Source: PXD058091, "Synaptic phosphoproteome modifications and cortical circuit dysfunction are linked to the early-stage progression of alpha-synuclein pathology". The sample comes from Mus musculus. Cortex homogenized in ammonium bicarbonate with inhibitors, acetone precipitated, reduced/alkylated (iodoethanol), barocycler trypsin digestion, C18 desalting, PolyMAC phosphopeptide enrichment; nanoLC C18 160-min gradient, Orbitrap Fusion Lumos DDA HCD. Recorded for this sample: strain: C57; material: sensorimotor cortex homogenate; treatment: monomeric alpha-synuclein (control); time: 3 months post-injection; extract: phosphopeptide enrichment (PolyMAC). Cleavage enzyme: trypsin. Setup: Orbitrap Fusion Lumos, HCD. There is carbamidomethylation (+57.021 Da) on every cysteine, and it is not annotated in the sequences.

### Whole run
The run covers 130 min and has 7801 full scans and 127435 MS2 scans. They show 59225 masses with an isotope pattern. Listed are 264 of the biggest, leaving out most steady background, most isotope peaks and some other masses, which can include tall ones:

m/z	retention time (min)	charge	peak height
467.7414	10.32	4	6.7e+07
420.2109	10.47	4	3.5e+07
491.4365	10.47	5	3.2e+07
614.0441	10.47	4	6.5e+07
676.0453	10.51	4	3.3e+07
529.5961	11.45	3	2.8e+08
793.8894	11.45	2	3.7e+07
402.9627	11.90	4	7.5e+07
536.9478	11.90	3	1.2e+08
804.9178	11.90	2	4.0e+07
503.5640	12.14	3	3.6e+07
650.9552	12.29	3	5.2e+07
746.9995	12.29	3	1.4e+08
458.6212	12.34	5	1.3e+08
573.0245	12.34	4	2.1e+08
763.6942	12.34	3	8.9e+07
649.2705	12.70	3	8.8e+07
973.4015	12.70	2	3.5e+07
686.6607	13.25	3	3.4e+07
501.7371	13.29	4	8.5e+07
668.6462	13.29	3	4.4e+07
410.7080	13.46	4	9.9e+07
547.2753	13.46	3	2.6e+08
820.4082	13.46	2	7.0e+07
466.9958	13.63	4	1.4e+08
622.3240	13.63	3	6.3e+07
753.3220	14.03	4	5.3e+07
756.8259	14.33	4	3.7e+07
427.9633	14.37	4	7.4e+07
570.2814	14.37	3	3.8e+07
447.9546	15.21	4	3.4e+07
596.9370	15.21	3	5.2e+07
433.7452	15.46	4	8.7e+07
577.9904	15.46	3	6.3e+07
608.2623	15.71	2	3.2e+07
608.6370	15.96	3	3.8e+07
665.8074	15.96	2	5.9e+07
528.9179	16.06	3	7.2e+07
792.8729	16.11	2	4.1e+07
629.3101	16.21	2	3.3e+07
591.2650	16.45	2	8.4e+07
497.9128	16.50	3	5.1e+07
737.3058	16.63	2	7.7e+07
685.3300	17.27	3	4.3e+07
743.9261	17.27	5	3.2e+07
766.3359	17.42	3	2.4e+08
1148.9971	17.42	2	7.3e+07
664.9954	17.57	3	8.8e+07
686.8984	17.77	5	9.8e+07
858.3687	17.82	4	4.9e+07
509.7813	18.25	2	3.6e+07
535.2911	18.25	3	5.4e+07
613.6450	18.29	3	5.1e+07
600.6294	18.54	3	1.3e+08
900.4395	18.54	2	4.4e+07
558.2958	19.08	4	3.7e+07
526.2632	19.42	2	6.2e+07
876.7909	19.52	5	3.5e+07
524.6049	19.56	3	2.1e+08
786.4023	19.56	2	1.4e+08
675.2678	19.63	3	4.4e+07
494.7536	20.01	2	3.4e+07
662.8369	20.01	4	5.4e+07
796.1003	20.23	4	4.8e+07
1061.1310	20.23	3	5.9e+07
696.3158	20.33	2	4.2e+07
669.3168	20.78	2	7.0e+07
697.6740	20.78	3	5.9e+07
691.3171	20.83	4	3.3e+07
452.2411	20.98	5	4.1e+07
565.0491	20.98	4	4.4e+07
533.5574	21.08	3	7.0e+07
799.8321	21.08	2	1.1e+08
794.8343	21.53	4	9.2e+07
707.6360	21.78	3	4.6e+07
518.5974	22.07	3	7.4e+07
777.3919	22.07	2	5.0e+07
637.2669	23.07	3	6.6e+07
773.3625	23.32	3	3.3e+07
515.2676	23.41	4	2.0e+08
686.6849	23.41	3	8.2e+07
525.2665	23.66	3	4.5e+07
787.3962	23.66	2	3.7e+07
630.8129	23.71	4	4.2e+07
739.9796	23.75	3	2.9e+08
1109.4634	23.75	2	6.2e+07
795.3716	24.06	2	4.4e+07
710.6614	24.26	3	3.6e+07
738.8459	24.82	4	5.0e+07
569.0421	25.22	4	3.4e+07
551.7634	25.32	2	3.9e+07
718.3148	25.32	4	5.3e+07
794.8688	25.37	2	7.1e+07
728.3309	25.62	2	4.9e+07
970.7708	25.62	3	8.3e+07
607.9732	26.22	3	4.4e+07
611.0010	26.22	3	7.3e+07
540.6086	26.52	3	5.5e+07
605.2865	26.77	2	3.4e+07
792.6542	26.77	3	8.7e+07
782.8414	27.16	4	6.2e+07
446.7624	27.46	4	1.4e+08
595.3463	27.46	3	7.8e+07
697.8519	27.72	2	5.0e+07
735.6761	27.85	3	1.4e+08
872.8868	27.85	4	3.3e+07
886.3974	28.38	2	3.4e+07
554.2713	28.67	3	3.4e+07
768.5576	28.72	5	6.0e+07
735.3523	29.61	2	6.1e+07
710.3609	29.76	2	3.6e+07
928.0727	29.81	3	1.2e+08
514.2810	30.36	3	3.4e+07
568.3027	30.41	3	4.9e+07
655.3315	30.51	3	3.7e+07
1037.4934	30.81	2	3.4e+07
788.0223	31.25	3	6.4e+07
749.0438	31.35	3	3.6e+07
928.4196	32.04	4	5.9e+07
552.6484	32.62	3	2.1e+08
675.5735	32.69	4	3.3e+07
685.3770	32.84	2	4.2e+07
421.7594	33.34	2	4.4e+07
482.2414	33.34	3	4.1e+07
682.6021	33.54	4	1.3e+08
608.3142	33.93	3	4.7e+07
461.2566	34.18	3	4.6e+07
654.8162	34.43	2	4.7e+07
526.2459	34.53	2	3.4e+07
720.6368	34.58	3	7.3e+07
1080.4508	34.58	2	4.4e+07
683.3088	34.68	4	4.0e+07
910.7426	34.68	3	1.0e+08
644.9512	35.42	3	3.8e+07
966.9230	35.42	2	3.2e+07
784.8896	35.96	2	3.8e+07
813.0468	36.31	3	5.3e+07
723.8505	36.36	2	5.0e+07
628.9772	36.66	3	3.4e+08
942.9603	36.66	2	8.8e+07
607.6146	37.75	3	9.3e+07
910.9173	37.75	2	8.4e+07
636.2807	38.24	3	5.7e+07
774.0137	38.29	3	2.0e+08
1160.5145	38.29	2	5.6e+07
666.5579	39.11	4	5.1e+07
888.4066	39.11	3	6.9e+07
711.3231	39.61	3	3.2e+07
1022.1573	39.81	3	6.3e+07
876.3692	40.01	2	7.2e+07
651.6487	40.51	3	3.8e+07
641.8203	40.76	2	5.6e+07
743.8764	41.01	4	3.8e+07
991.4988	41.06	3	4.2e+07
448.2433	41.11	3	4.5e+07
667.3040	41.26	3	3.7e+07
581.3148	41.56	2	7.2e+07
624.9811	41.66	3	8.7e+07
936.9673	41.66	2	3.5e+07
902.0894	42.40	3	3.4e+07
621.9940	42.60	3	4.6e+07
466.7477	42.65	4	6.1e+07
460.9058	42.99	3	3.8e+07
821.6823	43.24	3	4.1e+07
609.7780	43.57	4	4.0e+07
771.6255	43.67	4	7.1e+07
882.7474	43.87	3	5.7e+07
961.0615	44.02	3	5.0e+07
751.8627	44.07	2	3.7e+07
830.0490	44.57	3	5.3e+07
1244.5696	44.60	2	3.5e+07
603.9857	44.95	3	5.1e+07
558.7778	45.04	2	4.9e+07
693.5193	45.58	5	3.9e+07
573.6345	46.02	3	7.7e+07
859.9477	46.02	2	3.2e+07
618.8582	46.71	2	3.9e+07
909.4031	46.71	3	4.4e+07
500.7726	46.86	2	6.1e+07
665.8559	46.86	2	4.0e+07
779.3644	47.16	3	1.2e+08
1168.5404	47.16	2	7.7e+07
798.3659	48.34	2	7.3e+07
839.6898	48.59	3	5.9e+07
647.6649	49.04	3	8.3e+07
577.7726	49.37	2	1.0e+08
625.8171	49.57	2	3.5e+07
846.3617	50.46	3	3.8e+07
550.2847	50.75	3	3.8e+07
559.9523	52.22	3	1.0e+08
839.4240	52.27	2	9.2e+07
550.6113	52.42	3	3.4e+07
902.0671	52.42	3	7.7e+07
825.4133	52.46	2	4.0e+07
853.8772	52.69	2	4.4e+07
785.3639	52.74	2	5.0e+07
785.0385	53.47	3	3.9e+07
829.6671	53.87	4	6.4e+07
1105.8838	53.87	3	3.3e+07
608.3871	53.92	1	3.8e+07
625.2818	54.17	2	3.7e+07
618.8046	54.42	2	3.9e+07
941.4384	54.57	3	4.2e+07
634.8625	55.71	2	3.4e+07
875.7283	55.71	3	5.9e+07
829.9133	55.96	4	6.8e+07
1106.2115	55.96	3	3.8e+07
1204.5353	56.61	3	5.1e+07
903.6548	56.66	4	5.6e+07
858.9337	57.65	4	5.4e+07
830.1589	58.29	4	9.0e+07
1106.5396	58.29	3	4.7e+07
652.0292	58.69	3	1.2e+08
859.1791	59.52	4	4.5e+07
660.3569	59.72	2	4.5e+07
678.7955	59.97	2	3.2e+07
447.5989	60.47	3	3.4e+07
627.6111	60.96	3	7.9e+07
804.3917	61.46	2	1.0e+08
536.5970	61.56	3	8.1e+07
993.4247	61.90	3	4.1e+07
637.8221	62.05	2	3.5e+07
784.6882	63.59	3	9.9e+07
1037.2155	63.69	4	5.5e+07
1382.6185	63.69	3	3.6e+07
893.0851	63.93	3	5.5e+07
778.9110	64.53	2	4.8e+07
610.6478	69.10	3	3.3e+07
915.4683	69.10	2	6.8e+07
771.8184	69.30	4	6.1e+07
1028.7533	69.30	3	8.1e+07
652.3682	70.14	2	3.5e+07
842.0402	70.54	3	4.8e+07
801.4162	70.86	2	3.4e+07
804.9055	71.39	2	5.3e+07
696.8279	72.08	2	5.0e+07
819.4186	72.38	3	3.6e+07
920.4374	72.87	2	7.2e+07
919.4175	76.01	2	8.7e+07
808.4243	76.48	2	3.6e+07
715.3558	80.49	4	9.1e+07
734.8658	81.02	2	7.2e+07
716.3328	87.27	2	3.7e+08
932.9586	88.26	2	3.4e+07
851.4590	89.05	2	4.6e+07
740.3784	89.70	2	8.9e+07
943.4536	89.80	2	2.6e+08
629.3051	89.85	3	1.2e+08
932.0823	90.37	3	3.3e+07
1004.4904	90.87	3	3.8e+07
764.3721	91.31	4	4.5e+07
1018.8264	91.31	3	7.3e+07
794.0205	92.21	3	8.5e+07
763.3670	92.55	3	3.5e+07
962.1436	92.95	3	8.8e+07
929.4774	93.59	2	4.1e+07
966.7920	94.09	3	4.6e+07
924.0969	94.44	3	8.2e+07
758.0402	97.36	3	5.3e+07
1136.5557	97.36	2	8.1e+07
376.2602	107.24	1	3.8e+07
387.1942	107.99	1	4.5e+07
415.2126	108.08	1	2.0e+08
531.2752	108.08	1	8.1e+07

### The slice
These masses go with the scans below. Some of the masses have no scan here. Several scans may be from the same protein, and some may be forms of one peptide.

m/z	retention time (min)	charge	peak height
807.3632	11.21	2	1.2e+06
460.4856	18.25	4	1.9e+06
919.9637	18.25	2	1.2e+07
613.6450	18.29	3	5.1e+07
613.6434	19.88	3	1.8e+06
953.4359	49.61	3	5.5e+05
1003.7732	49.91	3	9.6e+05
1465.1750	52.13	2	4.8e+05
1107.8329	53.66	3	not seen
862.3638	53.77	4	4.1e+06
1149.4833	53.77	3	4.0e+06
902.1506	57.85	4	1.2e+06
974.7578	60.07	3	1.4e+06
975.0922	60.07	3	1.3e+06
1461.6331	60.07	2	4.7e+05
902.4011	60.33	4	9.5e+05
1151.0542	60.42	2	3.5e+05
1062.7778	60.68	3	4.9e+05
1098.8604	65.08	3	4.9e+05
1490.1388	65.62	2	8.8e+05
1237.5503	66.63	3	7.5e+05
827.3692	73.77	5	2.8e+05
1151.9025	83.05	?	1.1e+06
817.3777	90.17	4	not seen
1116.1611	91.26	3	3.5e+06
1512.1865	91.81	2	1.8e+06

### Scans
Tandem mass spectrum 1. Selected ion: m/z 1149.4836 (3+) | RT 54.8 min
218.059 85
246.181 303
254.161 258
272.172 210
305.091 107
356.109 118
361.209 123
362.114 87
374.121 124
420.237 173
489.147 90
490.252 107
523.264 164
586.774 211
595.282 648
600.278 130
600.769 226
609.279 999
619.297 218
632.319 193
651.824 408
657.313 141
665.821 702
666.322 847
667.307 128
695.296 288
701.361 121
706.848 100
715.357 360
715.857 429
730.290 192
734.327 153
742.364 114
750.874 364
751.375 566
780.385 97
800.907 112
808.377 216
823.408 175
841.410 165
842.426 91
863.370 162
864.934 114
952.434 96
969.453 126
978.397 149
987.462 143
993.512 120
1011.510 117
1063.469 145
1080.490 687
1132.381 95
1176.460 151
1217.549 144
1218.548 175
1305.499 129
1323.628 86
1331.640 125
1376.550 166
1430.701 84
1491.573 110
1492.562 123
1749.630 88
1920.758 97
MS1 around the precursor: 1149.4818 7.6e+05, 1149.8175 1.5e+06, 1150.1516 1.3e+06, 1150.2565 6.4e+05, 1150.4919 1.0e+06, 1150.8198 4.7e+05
Top candidate: CGSGPVHISGQHLVAVEEDAES(ph)EDEDEEDVK
Assignment confidence: 99%
Source protein: Nucleophosmin (Npm1, Q61937)
Marked peaks:
246.18 y2
361.21 y3
490.25 y4
619.30 y5
734.33 y6
863.37 y7
978.40 y8
218.06 b2
305.09 b3
362.11 b4
695.30 b7
808.38 b8
952.43 b10
1080.49 b11
1217.55 b12
609.28 b12++
665.82 b13++
715.36 b14++
750.87 b15++
864.93 b17++
1176.46 y10-H3PO4
1305.50 y11-H3PO4
1491.57 y13-H3PO4
1749.63 y15-H3PO4
1063.47 b11-NH3
600.28 b12-H2O++
600.77 b12-NH3++
657.31 b13-NH3++
706.85 b14-NH3++
742.36 b15-NH3++
780.39 a8
356.11 int(EED-H2O)
374.12 int(EED)
489.15 int(EDED)
666.32 b13++ iso1
715.86 b14++ iso1
751.38 b15++ iso1
1218.55 b12 iso1

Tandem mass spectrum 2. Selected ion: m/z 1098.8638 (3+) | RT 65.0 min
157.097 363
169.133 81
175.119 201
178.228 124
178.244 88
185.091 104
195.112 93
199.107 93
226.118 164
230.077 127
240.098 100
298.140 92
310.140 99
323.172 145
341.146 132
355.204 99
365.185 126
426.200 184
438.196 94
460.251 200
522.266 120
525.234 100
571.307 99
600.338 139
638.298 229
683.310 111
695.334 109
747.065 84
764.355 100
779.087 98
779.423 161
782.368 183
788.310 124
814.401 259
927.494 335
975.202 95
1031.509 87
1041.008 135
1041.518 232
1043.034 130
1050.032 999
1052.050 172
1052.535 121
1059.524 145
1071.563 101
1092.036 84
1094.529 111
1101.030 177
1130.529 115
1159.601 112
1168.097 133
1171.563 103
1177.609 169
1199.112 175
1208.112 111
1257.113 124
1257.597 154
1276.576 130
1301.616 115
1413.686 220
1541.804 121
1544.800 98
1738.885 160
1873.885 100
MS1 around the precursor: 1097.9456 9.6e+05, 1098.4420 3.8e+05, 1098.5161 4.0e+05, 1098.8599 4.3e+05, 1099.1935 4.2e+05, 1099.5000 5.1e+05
Top candidate: SPPDQSAVPNTPPST(ph)PVKLEEDLPQEPTSR selected as M+1
Assignment confidence: 45%
Other candidates: SPPDQSAVPNTPPS(ph)TPVKLEEDLPQEPTSR selected as M+1 - 15%; SPPDQSAVPN(deam)TPPS(ph)TPVKLEEDLPQEPTSR - 15%; SPPDQSAVPNT(ph)PPSTPVKLEEDLPQEPTSR selected as M+1 - 10%
Source protein: Alpha-adducin (Add1, Q9QYC0)
Marked peaks for the leading candidate:
175.12 y1
460.25 y4
814.40 y7
927.49 y8
1171.56 y10
1413.69 y12
1541.80 y13
185.09 b2
525.23 b5
683.31 b7
782.37 b8
1094.53 b11
1092.04 y19-NH3++
764.36 b8-H2O
157.10 a2
310.14 int(PPD)
341.15 int(PDQ)
438.20 int(PPDQ)

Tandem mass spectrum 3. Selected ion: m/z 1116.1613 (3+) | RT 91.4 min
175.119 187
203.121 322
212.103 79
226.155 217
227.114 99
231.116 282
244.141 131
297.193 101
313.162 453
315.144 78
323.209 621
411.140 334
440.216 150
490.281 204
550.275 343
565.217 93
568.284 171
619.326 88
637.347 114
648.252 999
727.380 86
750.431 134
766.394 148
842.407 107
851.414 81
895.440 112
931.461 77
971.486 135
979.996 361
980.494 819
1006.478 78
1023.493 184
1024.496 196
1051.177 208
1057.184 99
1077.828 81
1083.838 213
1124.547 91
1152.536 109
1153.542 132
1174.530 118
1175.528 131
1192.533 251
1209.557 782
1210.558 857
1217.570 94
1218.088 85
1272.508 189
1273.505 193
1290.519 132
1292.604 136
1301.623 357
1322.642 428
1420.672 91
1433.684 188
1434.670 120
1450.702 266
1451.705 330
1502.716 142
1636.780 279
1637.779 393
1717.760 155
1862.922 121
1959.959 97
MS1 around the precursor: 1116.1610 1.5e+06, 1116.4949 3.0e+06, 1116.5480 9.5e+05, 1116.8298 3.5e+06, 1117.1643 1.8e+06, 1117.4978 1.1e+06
Top candidate: SRS(ph)PGTPAGEGSGS(ph)PPKWQIGEQEFEALMR
Assignment confidence: 65%
Other candidates: SRS(ph)PGTPAGEGS(ph)GSPPKWQIGEQEFEALMR - 20%; SRS(ph)PGT(ph)PAGEGSGSPPKWQIGEQEFEALMR - 10%
Source protein: Alpha-adducin (Add1, Q9QYC0)
Marked peaks for the leading candidate:
175.12 y1
490.28 y4
619.33 y5
766.39 y6
895.44 y7
1023.49 y8
1152.54 y9
1209.56 y10
1322.64 y11
1450.70 y12
1636.78 y13
931.46 y15++
980.00 y16++
244.14 b2
411.14 b3
565.22 b5
1192.53 y10-NH3
1433.68 y12-NH3
971.49 y16-NH3++
227.11 b2-NH3
313.16 b3-H3PO4
568.28 b6-H3PO4
648.25 b6-H2O
1290.52 b14-H3PO4
226.16 int(PK)
315.14 int(WQ)
323.21 int(PPK)
637.35 int(PPKWQ)
750.43 int(PPKWQI)
980.49 y16++ iso1
1024.50 y8 iso1
1153.54 y9 iso1
1210.56 y10 iso1
1451.71 y12 iso1
1637.78 y13 iso1

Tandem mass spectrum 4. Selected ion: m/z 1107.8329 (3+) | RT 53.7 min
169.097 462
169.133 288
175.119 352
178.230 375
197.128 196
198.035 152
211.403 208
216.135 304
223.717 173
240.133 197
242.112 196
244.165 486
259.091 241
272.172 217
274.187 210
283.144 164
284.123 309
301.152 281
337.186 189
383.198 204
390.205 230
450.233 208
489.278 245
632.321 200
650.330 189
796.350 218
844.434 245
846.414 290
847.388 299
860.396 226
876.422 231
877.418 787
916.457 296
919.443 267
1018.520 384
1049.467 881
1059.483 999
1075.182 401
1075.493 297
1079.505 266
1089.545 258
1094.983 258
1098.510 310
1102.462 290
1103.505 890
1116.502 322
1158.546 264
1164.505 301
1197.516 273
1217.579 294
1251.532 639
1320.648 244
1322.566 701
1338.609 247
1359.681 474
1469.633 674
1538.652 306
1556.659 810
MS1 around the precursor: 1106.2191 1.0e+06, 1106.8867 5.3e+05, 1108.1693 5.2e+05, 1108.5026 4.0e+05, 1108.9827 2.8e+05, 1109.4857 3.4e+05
Top candidate: SKKYS(ph)DVEVPASVTGHSFASDGDSGTCSPLR
Assignment confidence: 80%
Other candidates: S(ph)KKYSDVEVPASVTGHSFASDGDSGTCSPLR - 10%
Source protein: Alpha-adducin (Add1, Q9QYC0)
Marked peaks for the leading candidate:
175.12 y1
632.32 y5
877.42 y8
1049.47 y10
1164.51 y11
1251.53 y12
1322.57 y13
1469.63 y14
1556.66 y15
1103.51 y22++
216.14 b2
1116.50 b9
1079.51 b20++
860.40 y8-NH3
1538.65 y15-H2O
1094.98 y22-NH3++
489.28 b4-H2O
919.44 b8-H3PO4
1018.52 b9-H3PO4
1217.58 b24-H3PO4++
1075.18 prec-H3PO4+++
169.10 int(PA)
169.13 int(VP-CO)
197.13 int(VP)

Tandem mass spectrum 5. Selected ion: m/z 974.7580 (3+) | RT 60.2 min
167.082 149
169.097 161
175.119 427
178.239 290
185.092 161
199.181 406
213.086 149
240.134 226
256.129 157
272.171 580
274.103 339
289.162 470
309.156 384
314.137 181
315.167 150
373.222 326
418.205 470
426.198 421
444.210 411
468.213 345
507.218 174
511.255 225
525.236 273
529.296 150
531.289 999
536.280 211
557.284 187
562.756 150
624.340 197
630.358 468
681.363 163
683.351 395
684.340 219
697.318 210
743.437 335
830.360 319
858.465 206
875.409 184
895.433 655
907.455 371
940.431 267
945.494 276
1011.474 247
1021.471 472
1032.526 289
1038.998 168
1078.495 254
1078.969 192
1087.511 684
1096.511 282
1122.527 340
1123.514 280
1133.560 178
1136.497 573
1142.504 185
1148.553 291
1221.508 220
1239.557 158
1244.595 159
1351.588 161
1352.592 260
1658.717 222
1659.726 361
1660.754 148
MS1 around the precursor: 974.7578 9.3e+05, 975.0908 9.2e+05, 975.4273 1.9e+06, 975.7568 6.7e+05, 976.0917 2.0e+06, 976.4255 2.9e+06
Top candidate: LTGPSSVGPGPTDPDS(ph)DDDSSDLVIENR
Assignment confidence: 25%
Other candidates: LTGPSS(ph)VGPGPTDPDSDDDSSDLVIENR - 20%; LTGPS(ph)SVGPGPTDPDSDDDSSDLVIENR - 20%; LT(ph)GPSSVGPGPTDPDSDDDSSDLVIENR - 10%
Source protein: Partitioning defective 6 homolog alpha (Pard6a, Q9Z101), if the peptide is right
Marked peaks for the leading candidate:
175.12 y1
289.16 y2
418.21 y3
531.29 y4
630.36 y5
743.44 y6
858.47 y7
945.49 y8
1032.53 y9
1658.72 y15-H3PO4
624.34 b7-H2O
681.36 b8-H2O
1148.55 b13-H2O
256.13 int(TGP)
309.16 int(GPGP)
314.14 int(PTD)
1659.73 y15-H3PO4 iso1

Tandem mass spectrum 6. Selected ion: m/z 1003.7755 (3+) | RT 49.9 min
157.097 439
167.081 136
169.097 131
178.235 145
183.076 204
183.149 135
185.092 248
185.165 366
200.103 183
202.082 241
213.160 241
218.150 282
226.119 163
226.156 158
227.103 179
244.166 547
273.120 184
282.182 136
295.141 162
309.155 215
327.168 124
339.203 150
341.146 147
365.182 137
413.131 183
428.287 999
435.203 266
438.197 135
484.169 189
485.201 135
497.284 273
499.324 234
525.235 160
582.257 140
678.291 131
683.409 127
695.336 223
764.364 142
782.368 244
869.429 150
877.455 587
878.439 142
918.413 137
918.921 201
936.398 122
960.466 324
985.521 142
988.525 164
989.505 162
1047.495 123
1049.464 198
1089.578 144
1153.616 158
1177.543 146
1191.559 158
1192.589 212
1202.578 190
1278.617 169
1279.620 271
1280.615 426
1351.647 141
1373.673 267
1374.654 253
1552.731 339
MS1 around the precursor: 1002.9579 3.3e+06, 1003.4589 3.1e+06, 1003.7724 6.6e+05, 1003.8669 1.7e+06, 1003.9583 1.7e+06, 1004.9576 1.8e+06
Top candidate: SPPDQSAVPNT(ph)PPST(ph)PVKLEEAGDGCAK
Assignment confidence: 45%
Other candidates: SPPDQSAVPNT(ph)PPS(ph)TPVKLEEAGDGCAK - 15%; S(ph)PPDQSAVPNTPPST(ph)PVKLEEAGDGCAK - 10%; SPPDQS(ph)AVPNTPPST(ph)PVKLEEAGDGCAK - 5%
Source protein: a variant or close relative of Alpha-adducin (Add1, Q9QYC0), if the peptide is right
Marked peaks for the leading candidate:
218.15 y2
435.20 y4
678.29 y7
1049.46 y10
1177.54 y11
1373.67 y13
918.41 y17++
185.09 b2
525.24 b5
782.37 b8
869.43 y17-H3PO4++
167.08 b2-H2O
764.36 b8-H2O
157.10 a2
341.15 int(PDQ)
438.20 int(PPDQ)
918.92 y17++ iso1

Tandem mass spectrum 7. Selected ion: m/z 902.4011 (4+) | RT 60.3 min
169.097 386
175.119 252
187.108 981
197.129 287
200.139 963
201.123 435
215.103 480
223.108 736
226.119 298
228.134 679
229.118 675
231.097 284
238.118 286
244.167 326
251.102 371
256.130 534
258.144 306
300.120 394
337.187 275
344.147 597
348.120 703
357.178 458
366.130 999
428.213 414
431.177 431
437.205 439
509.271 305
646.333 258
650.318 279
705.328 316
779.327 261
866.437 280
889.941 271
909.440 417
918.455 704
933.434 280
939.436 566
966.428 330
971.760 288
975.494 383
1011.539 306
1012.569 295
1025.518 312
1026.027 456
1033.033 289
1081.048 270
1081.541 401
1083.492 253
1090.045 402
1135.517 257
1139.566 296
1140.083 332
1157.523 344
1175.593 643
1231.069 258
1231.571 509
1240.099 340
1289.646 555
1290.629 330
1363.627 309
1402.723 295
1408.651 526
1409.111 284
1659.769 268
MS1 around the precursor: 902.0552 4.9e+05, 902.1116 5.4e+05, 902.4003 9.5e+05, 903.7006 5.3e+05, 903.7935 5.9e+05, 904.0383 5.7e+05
Top candidate: YSDVEVPASVTGHSFAS(ph)DGDSGTCSPLRHSFQK selected as M+1
Assignment confidence: 50%
Other candidates: YSDVEVPASVTGHSFASDGDSGTCS(ph)PLRHSFQK selected as M+1 - 20%; YSDVEVPASVTGHSFASDGDS(ph)GTCSPLRHSFQK selected as M+1 - 10%
Source protein: Alpha-adducin (Add1, Q9QYC0), if the peptide is right
Marked peaks for the leading candidate:
509.27 y4
646.33 y5
1012.57 y8
971.76 y27+++
251.10 b2
366.13 b3
258.14 y2-NH3
1659.77 y15-NH3
966.43 y18-H3PO4++
1083.49 y20-H3PO4++
348.12 b3-H2O
223.11 a2
238.12 int(PAS-H2O)
256.13 int(PAS)
344.15 int(DVE)
431.18 int(SDVE)

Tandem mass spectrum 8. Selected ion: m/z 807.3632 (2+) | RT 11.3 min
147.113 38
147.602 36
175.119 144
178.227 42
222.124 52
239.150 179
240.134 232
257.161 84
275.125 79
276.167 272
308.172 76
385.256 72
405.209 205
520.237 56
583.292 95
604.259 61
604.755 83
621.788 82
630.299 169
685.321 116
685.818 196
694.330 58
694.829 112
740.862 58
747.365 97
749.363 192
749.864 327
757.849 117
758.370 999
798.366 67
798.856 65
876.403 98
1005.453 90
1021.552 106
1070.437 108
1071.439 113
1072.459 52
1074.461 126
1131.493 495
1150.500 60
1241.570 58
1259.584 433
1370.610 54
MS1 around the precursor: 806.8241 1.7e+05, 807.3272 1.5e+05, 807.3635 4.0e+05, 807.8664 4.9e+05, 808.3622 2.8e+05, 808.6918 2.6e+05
Top candidate: KQKGS(ph)EENLDETR
Assignment confidence: 99%
Source protein: Alpha-adducin (Add1, Q9QYC0)
Marked peaks:
175.12 y1
276.17 y2
405.21 y3
520.24 y4
747.37 y6
876.40 y7
1005.45 y8
257.16 b2
385.26 b3
1074.46 y9-H3PO4
1131.49 y10-H3PO4
1259.58 y11-H3PO4
630.30 y11-H3PO4++
694.33 y12-H3PO4++
239.15 b2-H2O
240.13 b2-NH3
758.37 prec-H3PO4++
798.86 prec-NH3++

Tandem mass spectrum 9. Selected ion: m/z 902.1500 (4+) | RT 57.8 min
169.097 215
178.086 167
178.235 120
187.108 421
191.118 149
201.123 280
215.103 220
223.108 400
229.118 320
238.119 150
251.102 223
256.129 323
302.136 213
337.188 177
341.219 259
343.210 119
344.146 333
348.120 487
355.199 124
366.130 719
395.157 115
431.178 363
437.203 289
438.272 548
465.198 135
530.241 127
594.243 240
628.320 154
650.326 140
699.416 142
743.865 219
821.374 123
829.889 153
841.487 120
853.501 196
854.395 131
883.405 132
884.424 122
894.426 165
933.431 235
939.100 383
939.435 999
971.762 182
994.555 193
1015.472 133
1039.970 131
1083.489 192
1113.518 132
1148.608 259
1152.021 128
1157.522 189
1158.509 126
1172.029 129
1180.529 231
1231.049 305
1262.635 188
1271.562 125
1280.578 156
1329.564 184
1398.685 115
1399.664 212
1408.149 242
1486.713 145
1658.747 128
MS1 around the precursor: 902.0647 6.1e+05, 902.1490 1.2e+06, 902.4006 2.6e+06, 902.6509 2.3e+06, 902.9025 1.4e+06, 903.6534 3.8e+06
Top candidate: YSDVEVPASVTGHSFASDGDSGTCSPLRHS(ph)FQK
Assignment confidence: 80%
Other candidates: YSDVEVPASVTGHSFASDGDSGTCS(ph)PLRHSFQK - 10%
Source protein: Alpha-adducin (Add1, Q9QYC0)
Marked peaks for the leading candidate:
1329.56 y24++
971.76 y27+++
251.10 b2
366.13 b3
465.20 b4
594.24 b5
628.32 y5-H3PO4
994.56 y8-H3PO4
1486.71 y13-H3PO4
743.87 y13-H3PO4++
829.89 y15-H3PO4++
1039.97 y19-H3PO4++
1083.49 y20-H3PO4++
1152.02 y21-H3PO4++
1180.53 y22-H3PO4++
1231.05 y23-H3PO4++
1280.58 y24-H3PO4++
1408.15 y27-H3PO4++
348.12 b3-H2O
223.11 a2
437.20 a4
238.12 int(PAS-H2O)
256.13 int(PAS)
302.14 int(SDV)
344.15 int(DVE)
355.20 int(VPAS)
431.18 int(SDVE)

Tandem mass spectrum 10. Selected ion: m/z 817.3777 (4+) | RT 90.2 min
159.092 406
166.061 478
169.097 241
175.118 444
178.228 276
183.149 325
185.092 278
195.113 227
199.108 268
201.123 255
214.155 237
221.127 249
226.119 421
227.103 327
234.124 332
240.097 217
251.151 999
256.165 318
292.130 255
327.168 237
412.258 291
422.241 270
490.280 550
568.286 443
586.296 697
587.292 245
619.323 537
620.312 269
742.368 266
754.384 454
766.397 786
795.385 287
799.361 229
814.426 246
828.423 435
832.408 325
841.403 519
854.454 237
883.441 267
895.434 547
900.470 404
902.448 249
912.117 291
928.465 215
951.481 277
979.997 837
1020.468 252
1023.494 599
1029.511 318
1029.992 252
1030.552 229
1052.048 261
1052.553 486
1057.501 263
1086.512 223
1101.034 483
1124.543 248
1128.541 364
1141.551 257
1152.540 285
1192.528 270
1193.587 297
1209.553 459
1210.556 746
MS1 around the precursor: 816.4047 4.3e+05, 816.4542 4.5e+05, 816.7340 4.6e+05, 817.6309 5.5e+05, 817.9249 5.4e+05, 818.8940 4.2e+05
Top candidate: SRSPGTPAGEGSGS(ph)PPKWQIGEQEFEALMR
Assignment confidence: 45%
Other candidates: SRSPGTPAGEGS(ph)GSPPKWQIGEQEFEALMR - 40%
Source protein: Alpha-adducin (Add1, Q9QYC0)
Marked peaks for the leading candidate:
175.12 y1
490.28 y4
619.32 y5
766.40 y6
895.43 y7
1023.49 y8
1152.54 y9
1209.55 y10
980.00 y16++
586.30 b6
754.38 b8
1192.53 y10-NH3
1086.51 y19-H3PO4++
234.12 b5-H2O++
568.29 b6-H2O
1210.56 b14-H3PO4
1020.47 b20-H2O++
226.12 int(PAG)
327.17 int(GTPA)
159.09 imm(W)

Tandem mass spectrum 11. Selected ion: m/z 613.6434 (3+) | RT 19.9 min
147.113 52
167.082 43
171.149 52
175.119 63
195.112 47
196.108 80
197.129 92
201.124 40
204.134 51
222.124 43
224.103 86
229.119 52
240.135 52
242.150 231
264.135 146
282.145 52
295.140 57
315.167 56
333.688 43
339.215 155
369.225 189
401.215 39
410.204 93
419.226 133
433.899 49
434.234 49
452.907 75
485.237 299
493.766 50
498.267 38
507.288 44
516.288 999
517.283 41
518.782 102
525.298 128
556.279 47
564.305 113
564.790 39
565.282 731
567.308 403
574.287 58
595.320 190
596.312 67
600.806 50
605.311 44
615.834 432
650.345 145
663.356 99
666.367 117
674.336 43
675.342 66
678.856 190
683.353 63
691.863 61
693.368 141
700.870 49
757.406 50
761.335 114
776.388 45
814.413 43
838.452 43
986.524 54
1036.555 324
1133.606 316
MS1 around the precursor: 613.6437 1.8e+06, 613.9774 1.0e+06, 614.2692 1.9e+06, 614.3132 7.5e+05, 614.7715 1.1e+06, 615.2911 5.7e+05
Top candidate: AAVVTS(ph)PPPTTAPHKER
Assignment confidence: 98%
Source protein: Alpha-adducin (Add1, Q9QYC0)
Marked peaks:
175.12 y1
666.37 y5
333.69 y5++
838.45 y7
1036.56 y9
518.78 y9++
1133.61 y10
567.31 y10++
615.83 y11++
242.15 b3
650.35 y12-H3PO4++
700.87 y13-H3PO4++

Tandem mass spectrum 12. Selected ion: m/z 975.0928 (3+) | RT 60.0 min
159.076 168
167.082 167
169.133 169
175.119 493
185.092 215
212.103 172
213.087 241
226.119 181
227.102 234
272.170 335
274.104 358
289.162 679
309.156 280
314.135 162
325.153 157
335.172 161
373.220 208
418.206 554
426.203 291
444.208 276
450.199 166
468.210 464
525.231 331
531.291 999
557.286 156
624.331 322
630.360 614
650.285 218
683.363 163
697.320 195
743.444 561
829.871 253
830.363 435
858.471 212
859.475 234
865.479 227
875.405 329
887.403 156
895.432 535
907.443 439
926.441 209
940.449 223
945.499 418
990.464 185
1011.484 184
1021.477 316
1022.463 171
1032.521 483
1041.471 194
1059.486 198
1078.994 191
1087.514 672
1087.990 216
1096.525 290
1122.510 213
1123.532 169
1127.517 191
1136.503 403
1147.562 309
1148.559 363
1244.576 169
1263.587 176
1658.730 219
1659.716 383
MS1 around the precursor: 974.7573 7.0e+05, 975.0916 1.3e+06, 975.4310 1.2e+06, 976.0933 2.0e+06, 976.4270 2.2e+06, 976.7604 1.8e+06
Top candidate: LTGPSSVGPGPTDPDS(ph)DDDSSDLVIENR selected as M+1
Assignment confidence: 60%
Other candidates: LTGPSS(ph)VGPGPTDPDSDDDSSDLVIENR selected as M+1 - 10%; LTGPS(ph)SVGPGPTDPDSDDDSSDLVIENR selected as M+1 - 10%; LTGPSSVGPGPT(ph)DPDSDDDSSDLVIENR selected as M+1 - 5%
Source protein: Partitioning defective 6 homolog alpha (Pard6a, Q9Z101)
Marked peaks for the leading candidate:
175.12 y1
289.16 y2
418.21 y3
531.29 y4
630.36 y5
743.44 y6
858.47 y7
945.50 y8
1147.56 y10
1244.58 y11-H2O
1658.73 y15-H3PO4
829.87 y15-H3PO4++
624.33 b7-H2O
1148.56 b13-H2O
212.10 int(GPG)
309.16 int(GPGP)
314.14 int(PTD)
468.21 int(PGPTD)
859.48 y7 iso1

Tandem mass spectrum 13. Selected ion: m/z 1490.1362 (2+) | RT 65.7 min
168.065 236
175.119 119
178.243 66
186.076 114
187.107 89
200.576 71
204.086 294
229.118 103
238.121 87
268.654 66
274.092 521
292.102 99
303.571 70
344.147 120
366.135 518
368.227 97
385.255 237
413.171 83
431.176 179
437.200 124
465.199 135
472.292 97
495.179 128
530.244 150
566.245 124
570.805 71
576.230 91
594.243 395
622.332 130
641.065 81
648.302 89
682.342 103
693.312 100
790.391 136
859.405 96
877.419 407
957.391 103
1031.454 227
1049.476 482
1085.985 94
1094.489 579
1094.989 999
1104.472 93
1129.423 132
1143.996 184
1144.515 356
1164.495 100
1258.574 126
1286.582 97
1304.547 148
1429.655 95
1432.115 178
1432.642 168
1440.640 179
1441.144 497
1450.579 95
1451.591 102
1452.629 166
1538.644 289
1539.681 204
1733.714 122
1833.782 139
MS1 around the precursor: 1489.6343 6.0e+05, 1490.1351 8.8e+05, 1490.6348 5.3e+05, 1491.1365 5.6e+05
Top candidate: YSDVEVPASVTGHSFAS(ph)DGDSGTCSPLR selected as M+1
Assignment confidence: 90%
Source protein: Alpha-adducin (Add1, Q9QYC0)
Marked peaks:
175.12 y1
385.26 y3
472.29 y4
790.39 y7
877.42 y8
1049.48 y10
1164.50 y11
366.14 b3
465.20 b4
594.24 b5
693.31 b6
1429.66 b14
368.23 y3-NH3
859.41 y8-H2O
1031.45 y10-H2O
1304.55 y13-H3PO4
1538.64 y15-H3PO4
1833.78 y18-H3PO4
957.39 y18-H2O++
1094.49 y22-H3PO4++
576.23 b5-H2O
566.25 a5
1440.64 prec-H3PO4++
187.11 int(SV)
229.12 int(VE)
344.15 int(DVE)
431.18 int(SDVE)
1094.99 y22-H3PO4++ iso1
1441.14 prec-H3PO4++ iso1

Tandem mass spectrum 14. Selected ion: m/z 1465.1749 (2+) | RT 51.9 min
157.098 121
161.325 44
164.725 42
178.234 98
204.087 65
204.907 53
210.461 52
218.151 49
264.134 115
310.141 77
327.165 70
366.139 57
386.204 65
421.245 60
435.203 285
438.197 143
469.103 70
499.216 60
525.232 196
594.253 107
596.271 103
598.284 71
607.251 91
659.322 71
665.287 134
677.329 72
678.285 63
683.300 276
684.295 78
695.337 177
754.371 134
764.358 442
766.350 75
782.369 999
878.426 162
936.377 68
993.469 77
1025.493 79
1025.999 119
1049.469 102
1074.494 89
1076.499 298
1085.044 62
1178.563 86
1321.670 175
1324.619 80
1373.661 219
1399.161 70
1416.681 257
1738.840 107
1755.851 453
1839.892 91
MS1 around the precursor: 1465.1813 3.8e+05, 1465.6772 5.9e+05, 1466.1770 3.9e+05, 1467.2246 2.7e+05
Top candidate: SPPDQSAVPNT(ph)PPSTPVKLEEAGDGCAK
Assignment confidence: 90%
Source protein: a variant or close relative of Alpha-adducin (Add1, Q9QYC0)
Marked peaks:
218.15 y2
435.20 y4
607.25 y6
678.29 y7
936.38 y9
1049.47 y10
1373.66 y13
1755.85 y17
878.43 y17++
1074.49 y20++
1324.62 y25++
525.23 b5
683.30 b7
782.37 b8
993.47 b10
1738.84 y17-NH3
1025.49 y20-H3PO4++
264.13 b3-H2O
594.25 b6-H2O
665.29 b7-H2O
764.36 b8-H2O
1076.50 b11-H3PO4
157.10 a2
754.37 a8
310.14 int(PPD)
386.20 int(QSAV)
438.20 int(PPDQ)
499.22 int(PDQSA)
596.27 int(PPDQSA)
598.28 int(PDQSAV)
1026.00 y20-H3PO4++ iso1

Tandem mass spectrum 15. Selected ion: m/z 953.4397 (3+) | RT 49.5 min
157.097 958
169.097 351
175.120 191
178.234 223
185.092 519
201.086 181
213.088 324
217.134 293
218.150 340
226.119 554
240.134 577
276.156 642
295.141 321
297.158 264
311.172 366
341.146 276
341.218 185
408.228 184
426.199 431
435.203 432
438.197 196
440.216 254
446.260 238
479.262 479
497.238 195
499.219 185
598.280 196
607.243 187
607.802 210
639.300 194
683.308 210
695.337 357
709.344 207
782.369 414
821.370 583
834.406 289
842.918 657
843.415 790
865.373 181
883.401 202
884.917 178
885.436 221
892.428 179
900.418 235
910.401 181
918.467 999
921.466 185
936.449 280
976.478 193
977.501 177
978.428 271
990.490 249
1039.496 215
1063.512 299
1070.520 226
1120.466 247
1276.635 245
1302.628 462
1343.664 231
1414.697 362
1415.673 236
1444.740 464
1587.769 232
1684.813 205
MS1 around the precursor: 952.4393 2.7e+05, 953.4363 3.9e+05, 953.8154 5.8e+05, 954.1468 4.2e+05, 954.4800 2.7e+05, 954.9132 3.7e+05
Top candidate: SPPDQSAVPNT(ph)PPSTPVKLEEGDGCAK
Assignment confidence: 90%
Source protein: a variant or close relative of Alpha-adducin (Add1, Q9QYC0)
Marked peaks:
218.15 y2
435.20 y4
607.24 y6
978.43 y9
1302.63 y12
1587.77 y15
1684.81 y16
842.92 y16++
185.09 b2
683.31 b7
782.37 b8
834.41 y16-NH3++
1039.50 y20-H3PO4++
157.10 a2
311.17 int(VPN)
341.15 int(PDQ)
438.20 int(PPDQ)
598.28 int(PDQSAV)
843.42 y16++ iso1
Looks chimeric with: APAPAAPAAAEPQAEAPAAAASSEQSVAVKE (3+), giving b2 169.10, b3 240.13, y2 276.16, y4 446.26, b6 479.26, b11 918.47, y13 1276.64, b15 1343.66, b16 1414.70

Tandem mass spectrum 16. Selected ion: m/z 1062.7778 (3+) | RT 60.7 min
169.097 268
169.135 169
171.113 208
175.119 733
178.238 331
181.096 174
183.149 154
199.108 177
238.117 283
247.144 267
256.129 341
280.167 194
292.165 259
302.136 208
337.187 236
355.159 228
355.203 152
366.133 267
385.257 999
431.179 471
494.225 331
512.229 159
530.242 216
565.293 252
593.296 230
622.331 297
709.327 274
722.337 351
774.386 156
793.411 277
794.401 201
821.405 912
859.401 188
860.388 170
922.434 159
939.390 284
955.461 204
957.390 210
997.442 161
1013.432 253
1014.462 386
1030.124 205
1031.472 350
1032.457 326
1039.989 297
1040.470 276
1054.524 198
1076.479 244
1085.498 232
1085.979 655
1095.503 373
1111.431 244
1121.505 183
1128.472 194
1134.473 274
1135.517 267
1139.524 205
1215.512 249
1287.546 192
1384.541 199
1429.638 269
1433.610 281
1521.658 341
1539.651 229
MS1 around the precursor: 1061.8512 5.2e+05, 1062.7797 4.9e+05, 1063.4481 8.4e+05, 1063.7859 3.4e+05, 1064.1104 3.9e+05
Top candidate: KYSDVEVPASVTGHSFAS(ph)DGDSGTCS(ph)PLR
Assignment confidence: 50%
Other candidates: KYSDVEVPASVTGHS(ph)FASDGDSGTCS(ph)PLR - 10%; KYSDVEVPASVTGHSFAS(ph)DGDS(ph)GTCSPLR - 5%; KYSDVEVPASVTGHSFAS(ph)DGDSGT(ph)CSPLR - 5%
Source protein: Alpha-adducin (Add1, Q9QYC0), if the peptide is right
Marked peaks for the leading candidate:
175.12 y1
385.26 y3
957.39 y8
292.17 b2
494.23 b4
593.30 b5
722.34 b6
821.41 b7
1111.43 y10-H2O
1134.47 y22-H3PO4++
181.10 b3-H2O++
793.41 a7
1030.12 prec-H3PO4+++
238.12 int(PAS-H2O)
256.13 int(PAS)
302.14 int(SDV)
366.13 int(YSD)
431.18 int(SDVE)

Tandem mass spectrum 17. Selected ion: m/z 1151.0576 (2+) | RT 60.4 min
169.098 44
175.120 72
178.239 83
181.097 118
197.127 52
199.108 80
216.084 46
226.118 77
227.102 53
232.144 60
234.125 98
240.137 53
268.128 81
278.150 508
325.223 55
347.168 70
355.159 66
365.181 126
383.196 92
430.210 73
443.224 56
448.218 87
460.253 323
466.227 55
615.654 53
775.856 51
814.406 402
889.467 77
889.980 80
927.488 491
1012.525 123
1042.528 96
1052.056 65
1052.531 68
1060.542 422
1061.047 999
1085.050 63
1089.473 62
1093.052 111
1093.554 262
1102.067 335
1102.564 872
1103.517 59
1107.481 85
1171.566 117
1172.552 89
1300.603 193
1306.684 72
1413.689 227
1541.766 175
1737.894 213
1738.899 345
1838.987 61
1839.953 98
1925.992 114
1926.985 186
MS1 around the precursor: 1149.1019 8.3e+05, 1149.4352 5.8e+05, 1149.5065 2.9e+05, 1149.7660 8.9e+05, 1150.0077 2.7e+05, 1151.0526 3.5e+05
Top candidate: T(ph)PPSTPVKLEEDLPQEPTSR
Assignment confidence: 60%
Other candidates: TPPST(ph)PVKLEEDLPQEPTSR - 25%; TPPS(ph)TPVKLEEDLPQEPTSR - 10%
Source protein: Alpha-adducin (Add1, Q9QYC0)
Marked peaks for the leading candidate:
175.12 y1
460.25 y4
814.41 y7
927.49 y8
1042.53 y9
1171.57 y10
1300.60 y11
1413.69 y12
1541.77 y13
1737.89 y15
1925.99 y17
1060.54 y19++
443.22 y4-NH3
181.10 b2-H3PO4
278.15 b3-H3PO4
365.18 b4-H3PO4
466.23 b5-H3PO4
1102.07 prec-H3PO4++
197.13 int(PV)
199.11 int(TP)
226.12 int(PQ)
227.10 int(EP)
325.22 int(PVK)
355.16 int(PQE)
383.20 int(PPST)
1061.05 y19++ iso1
1738.90 y15 iso1
1926.99 y17 iso1

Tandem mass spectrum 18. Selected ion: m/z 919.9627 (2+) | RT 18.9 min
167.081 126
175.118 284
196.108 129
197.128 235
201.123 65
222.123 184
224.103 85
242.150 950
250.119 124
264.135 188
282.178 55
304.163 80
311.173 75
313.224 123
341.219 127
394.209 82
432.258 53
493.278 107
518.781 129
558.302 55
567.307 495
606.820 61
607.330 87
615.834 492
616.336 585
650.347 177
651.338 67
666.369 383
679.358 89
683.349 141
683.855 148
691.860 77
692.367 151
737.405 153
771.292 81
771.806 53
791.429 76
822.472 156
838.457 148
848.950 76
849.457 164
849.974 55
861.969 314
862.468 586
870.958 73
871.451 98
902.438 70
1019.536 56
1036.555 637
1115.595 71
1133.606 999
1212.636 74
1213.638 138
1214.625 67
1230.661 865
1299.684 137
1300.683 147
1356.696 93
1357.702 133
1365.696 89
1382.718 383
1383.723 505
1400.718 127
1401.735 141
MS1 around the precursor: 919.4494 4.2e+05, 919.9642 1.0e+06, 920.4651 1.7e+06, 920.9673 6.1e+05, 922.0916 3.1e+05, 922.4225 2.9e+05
Same neutral mass as scan 11, in a different charge state. The peaks in common include that scan's y1, y5, y7, y9, y9++, y10, y10++ and y11++.
Top candidate: AAVVTS(ph)PPPTTAPHKER
Assignment confidence: 99%
Source protein: Alpha-adducin (Add1, Q9QYC0)
Marked peaks:
175.12 y1
304.16 y2
432.26 y3
666.37 y5
737.41 y6
838.46 y7
1036.56 y9
518.78 y9++
1133.61 y10
567.31 y10++
1230.66 y11
615.83 y11++
242.15 b3
341.22 b4
1019.54 y9-NH3
1115.60 y10-H2O
558.30 y10-H2O++
1213.64 y11-NH3
1299.68 y12-H3PO4
650.35 y12-H3PO4++
1400.72 y13-H3PO4
313.22 a4
201.12 int(VT)
616.34 y11++ iso1
1300.68 y12-H3PO4 iso1

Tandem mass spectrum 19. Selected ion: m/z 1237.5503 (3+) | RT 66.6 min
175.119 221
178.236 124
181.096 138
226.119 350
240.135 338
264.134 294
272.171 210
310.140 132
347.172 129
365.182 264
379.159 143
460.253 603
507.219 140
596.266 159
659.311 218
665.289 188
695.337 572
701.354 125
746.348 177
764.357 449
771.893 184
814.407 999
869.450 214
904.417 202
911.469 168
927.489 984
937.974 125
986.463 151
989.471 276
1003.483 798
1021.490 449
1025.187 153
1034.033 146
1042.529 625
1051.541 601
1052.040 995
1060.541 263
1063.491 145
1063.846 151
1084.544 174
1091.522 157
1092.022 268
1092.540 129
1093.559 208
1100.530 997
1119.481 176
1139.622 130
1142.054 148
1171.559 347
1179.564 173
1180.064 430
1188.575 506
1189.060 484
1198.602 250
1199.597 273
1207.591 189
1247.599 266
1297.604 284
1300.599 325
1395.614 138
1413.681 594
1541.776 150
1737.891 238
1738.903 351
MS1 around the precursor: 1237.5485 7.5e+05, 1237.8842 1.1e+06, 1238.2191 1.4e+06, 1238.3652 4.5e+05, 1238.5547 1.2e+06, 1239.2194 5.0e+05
Top candidate: EKS(ph)PPDQSAVPNT(ph)PPST(ph)PVKLEEDLPQEPTSR
Assignment confidence: 50%
Other candidates: EKS(ph)PPDQSAVPNT(ph)PPS(ph)TPVKLEEDLPQEPTSR - 20%; EKSPPDQS(ph)AVPNT(ph)PPST(ph)PVKLEEDLPQEPTSR - 15%; EKSPPDQS(ph)AVPNT(ph)PPS(ph)TPVKLEEDLPQEPTSR - 5%
Source protein: Alpha-adducin (Add1, Q9QYC0)
Marked peaks for the leading candidate:
175.12 y1
460.25 y4
814.41 y7
927.49 y8
1042.53 y9
1171.56 y10
1300.60 y11
1413.68 y12
1541.78 y13
1737.89 y15
869.45 y15++
1003.48 y17++
1100.53 y19++
1119.48 b10
1051.54 y19-H3PO4++
1091.52 y19-H2O++
1092.02 y19-NH3++
1142.05 y20-H3PO4++
1247.60 y22-H3PO4++
240.14 b2-H2O
764.36 b7-H3PO4
1021.49 b10-H3PO4
226.12 int(PQ)
310.14 int(PPD)
596.27 int(PPDQSA)
1052.04 y19-H3PO4++ iso1
1738.90 y15 iso1

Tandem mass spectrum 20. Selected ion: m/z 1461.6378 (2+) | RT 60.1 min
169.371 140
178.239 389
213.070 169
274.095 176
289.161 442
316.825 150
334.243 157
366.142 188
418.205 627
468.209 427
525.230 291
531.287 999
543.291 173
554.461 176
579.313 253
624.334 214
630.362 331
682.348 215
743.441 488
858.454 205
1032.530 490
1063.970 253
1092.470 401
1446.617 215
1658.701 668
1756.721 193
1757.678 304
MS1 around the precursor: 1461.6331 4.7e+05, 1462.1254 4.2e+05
Top candidate: LTGPSSVGPGPTDPDS(ph)DDDSSDLVIENR
Assignment confidence: 85%
Source protein: Partitioning defective 6 homolog alpha (Pard6a, Q9Z101)
Marked peaks:
289.16 y2
418.21 y3
531.29 y4
630.36 y5
743.44 y6
858.45 y7
1032.53 y9
1446.62 y13-H3PO4
1658.70 y15-H3PO4
624.33 b7-H2O
1757.68 b18-H2O
468.21 int(PGPTD)

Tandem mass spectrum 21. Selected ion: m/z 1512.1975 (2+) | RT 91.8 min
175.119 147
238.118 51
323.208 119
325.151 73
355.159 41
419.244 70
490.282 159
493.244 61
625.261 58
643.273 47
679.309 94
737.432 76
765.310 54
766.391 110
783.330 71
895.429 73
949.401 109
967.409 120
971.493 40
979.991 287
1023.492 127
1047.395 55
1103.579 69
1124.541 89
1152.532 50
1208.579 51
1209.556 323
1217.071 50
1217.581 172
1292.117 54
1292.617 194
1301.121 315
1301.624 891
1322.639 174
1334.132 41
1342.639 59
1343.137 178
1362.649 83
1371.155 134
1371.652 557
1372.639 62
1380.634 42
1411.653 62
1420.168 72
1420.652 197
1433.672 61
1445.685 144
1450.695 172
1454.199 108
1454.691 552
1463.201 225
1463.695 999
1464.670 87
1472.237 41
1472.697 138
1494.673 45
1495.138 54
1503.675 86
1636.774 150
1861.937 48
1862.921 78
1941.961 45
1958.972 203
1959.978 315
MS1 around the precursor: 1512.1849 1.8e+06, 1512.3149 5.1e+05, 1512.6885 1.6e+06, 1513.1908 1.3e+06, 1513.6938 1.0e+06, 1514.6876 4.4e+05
Top candidate: SPGT(ph)PAGEGSGSPPKWQIGEQEFEALMR
Assignment confidence: 70%
Other candidates: S(ph)PGTPAGEGSGSPPKWQIGEQEFEALMR - 10%; SPGTPAGEGSGS(ph)PPKWQIGEQEFEALMR - 5%
Source protein: Alpha-adducin (Add1, Q9QYC0)
Marked peaks for the leading candidate:
175.12 y1
419.24 y3
490.28 y4
766.39 y6
895.43 y7
1023.49 y8
1152.53 y9
1209.56 y10
1322.64 y11
1450.70 y12
1636.77 y13
1861.94 y15
1958.97 y16
979.99 y16++
1217.07 y22++
1301.12 y24++
1433.67 y12-NH3
1941.96 y16-NH3
1292.12 y24-H2O++
1292.62 y24-NH3++
1342.64 y25-H3PO4++
1371.16 y26-H3PO4++
325.15 b4-H3PO4
493.24 b6-H3PO4
679.31 b8-H3PO4
967.41 b12-H3PO4
1463.20 prec-H3PO4++
1503.68 prec-NH3++
323.21 int(PPK)
355.16 int(PAGE)
1301.62 y24++ iso1
1343.14 y25-H3PO4++ iso1
1959.98 y16 iso1

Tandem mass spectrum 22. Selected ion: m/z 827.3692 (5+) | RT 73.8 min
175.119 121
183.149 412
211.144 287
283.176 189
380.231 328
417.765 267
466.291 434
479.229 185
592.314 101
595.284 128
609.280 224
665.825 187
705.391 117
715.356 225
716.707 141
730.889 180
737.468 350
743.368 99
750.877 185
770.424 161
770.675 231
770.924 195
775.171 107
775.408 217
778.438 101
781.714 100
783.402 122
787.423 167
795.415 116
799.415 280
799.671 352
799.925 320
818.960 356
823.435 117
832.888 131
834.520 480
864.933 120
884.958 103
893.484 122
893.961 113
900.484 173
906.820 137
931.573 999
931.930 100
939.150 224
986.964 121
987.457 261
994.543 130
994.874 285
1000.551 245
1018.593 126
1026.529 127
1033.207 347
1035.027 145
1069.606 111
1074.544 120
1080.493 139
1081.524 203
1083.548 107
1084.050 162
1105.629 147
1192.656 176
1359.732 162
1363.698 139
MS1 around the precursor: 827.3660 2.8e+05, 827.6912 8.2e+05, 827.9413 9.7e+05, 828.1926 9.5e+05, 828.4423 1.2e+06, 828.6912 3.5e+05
Against scan 1, this peptide measures about 686.38 Da heavier. The peaks in common include that scan's b11, b12++, b13++, b14++, b15++ and b17++.
Top candidate: CGSGPVHISGQHLVAVEEDAES(ph)EDEDEEDVKLLGMSGK
Assignment confidence: 90%
Source protein: Nucleophosmin (Npm1, Q61937)
Marked peaks:
479.23 y5
592.31 y6
705.39 y7
832.89 y15++
1080.49 b11
609.28 b12++
665.83 b13++
715.36 b14++
750.88 b15++
864.93 b17++
986.96 b19++
931.93 y17-H3PO4++

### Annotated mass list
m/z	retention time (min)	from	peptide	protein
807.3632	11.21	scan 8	KQKGS(ph)EENLDETR	Add1
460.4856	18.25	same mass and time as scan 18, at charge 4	AAVVTS(ph)PPPTTAPHKER	Add1
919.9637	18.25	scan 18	AAVVTS(ph)PPPTTAPHKER	Add1
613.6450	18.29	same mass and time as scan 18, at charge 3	AAVVTS(ph)PPPTTAPHKER	Add1
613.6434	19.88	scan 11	AAVVTS(ph)PPPTTAPHKER	Add1
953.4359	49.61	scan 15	SPPDQSAVPNT(ph)PPSTPVKLEEGDGCAK	a variant or close relative of Add1
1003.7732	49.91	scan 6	SPPDQSAVPNT(ph)PPST(ph)PVKLEEAGDGCAK (only a guess)	a variant or close relative of Add1, if the peptide is right
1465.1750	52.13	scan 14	SPPDQSAVPNT(ph)PPSTPVKLEEAGDGCAK	a variant or close relative of Add1
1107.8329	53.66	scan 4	SKKYS(ph)DVEVPASVTGHSFASDGDSGTCSPLR (site uncertain)	Add1
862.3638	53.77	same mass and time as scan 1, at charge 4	CGSGPVHISGQHLVAVEEDAES(ph)EDEDEEDVK	Npm1
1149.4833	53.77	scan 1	CGSGPVHISGQHLVAVEEDAES(ph)EDEDEEDVK	Npm1
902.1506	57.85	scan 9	YSDVEVPASVTGHSFASDGDSGTCSPLRHS(ph)FQK (site uncertain)	Add1
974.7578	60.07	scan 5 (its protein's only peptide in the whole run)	LTGPSSVGPGPTDPDS(ph)DDDSSDLVIENR (only a guess)	Pard6a, if the peptide is right (rests on one peptide)
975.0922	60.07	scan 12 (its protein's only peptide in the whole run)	LTGPSSVGPGPTDPDS(ph)DDDSSDLVIENR selected as M+1 (site uncertain)	Pard6a (rests on one peptide)
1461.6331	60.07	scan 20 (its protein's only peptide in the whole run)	LTGPSSVGPGPTDPDS(ph)DDDSSDLVIENR	Pard6a (rests on one peptide)
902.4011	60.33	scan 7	YSDVEVPASVTGHSFAS(ph)DGDSGTCSPLRHSFQK selected as M+1 (uncertain)	Add1, if the peptide is right
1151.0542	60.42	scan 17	T(ph)PPSTPVKLEEDLPQEPTSR (site uncertain)	Add1
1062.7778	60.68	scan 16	KYSDVEVPASVTGHSFAS(ph)DGDSGTCS(ph)PLR (uncertain)	Add1, if the peptide is right
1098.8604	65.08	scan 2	SPPDQSAVPNTPPST(ph)PVKLEEDLPQEPTSR selected as M+1 (modification uncertain)	Add1
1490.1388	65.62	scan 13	YSDVEVPASVTGHSFAS(ph)DGDSGTCSPLR selected as M+1	Add1
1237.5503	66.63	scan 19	EKS(ph)PPDQSAVPNT(ph)PPST(ph)PVKLEEDLPQEPTSR (site uncertain)	Add1
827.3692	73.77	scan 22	CGSGPVHISGQHLVAVEEDAES(ph)EDEDEEDVKLLGMSGK	Npm1
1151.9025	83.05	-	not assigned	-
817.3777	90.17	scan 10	SRSPGTPAGEGSGS(ph)PPKWQIGEQEFEALMR (site uncertain)	Add1
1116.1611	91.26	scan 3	SRS(ph)PGTPAGEGSGS(ph)PPKWQIGEQEFEALMR (site uncertain)	Add1
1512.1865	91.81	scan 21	SPGT(ph)PAGEGSGSPPKWQIGEQEFEALMR (site uncertain)	Add1

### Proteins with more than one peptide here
- Scans 1 and 22: 2 peptides of Nucleophosmin (Npm1, Q61937). These scans cover residues 104-141 of its 292 residues.
- Scans 2, 3, 4, 8, 9, 10, 11, 13, 14, 15, 17, 18, 19 and 21: 12 peptides of Alpha-adducin (Add1, Q9QYC0) or of its close relatives. Scans 6, 7 and 16 may belong here too.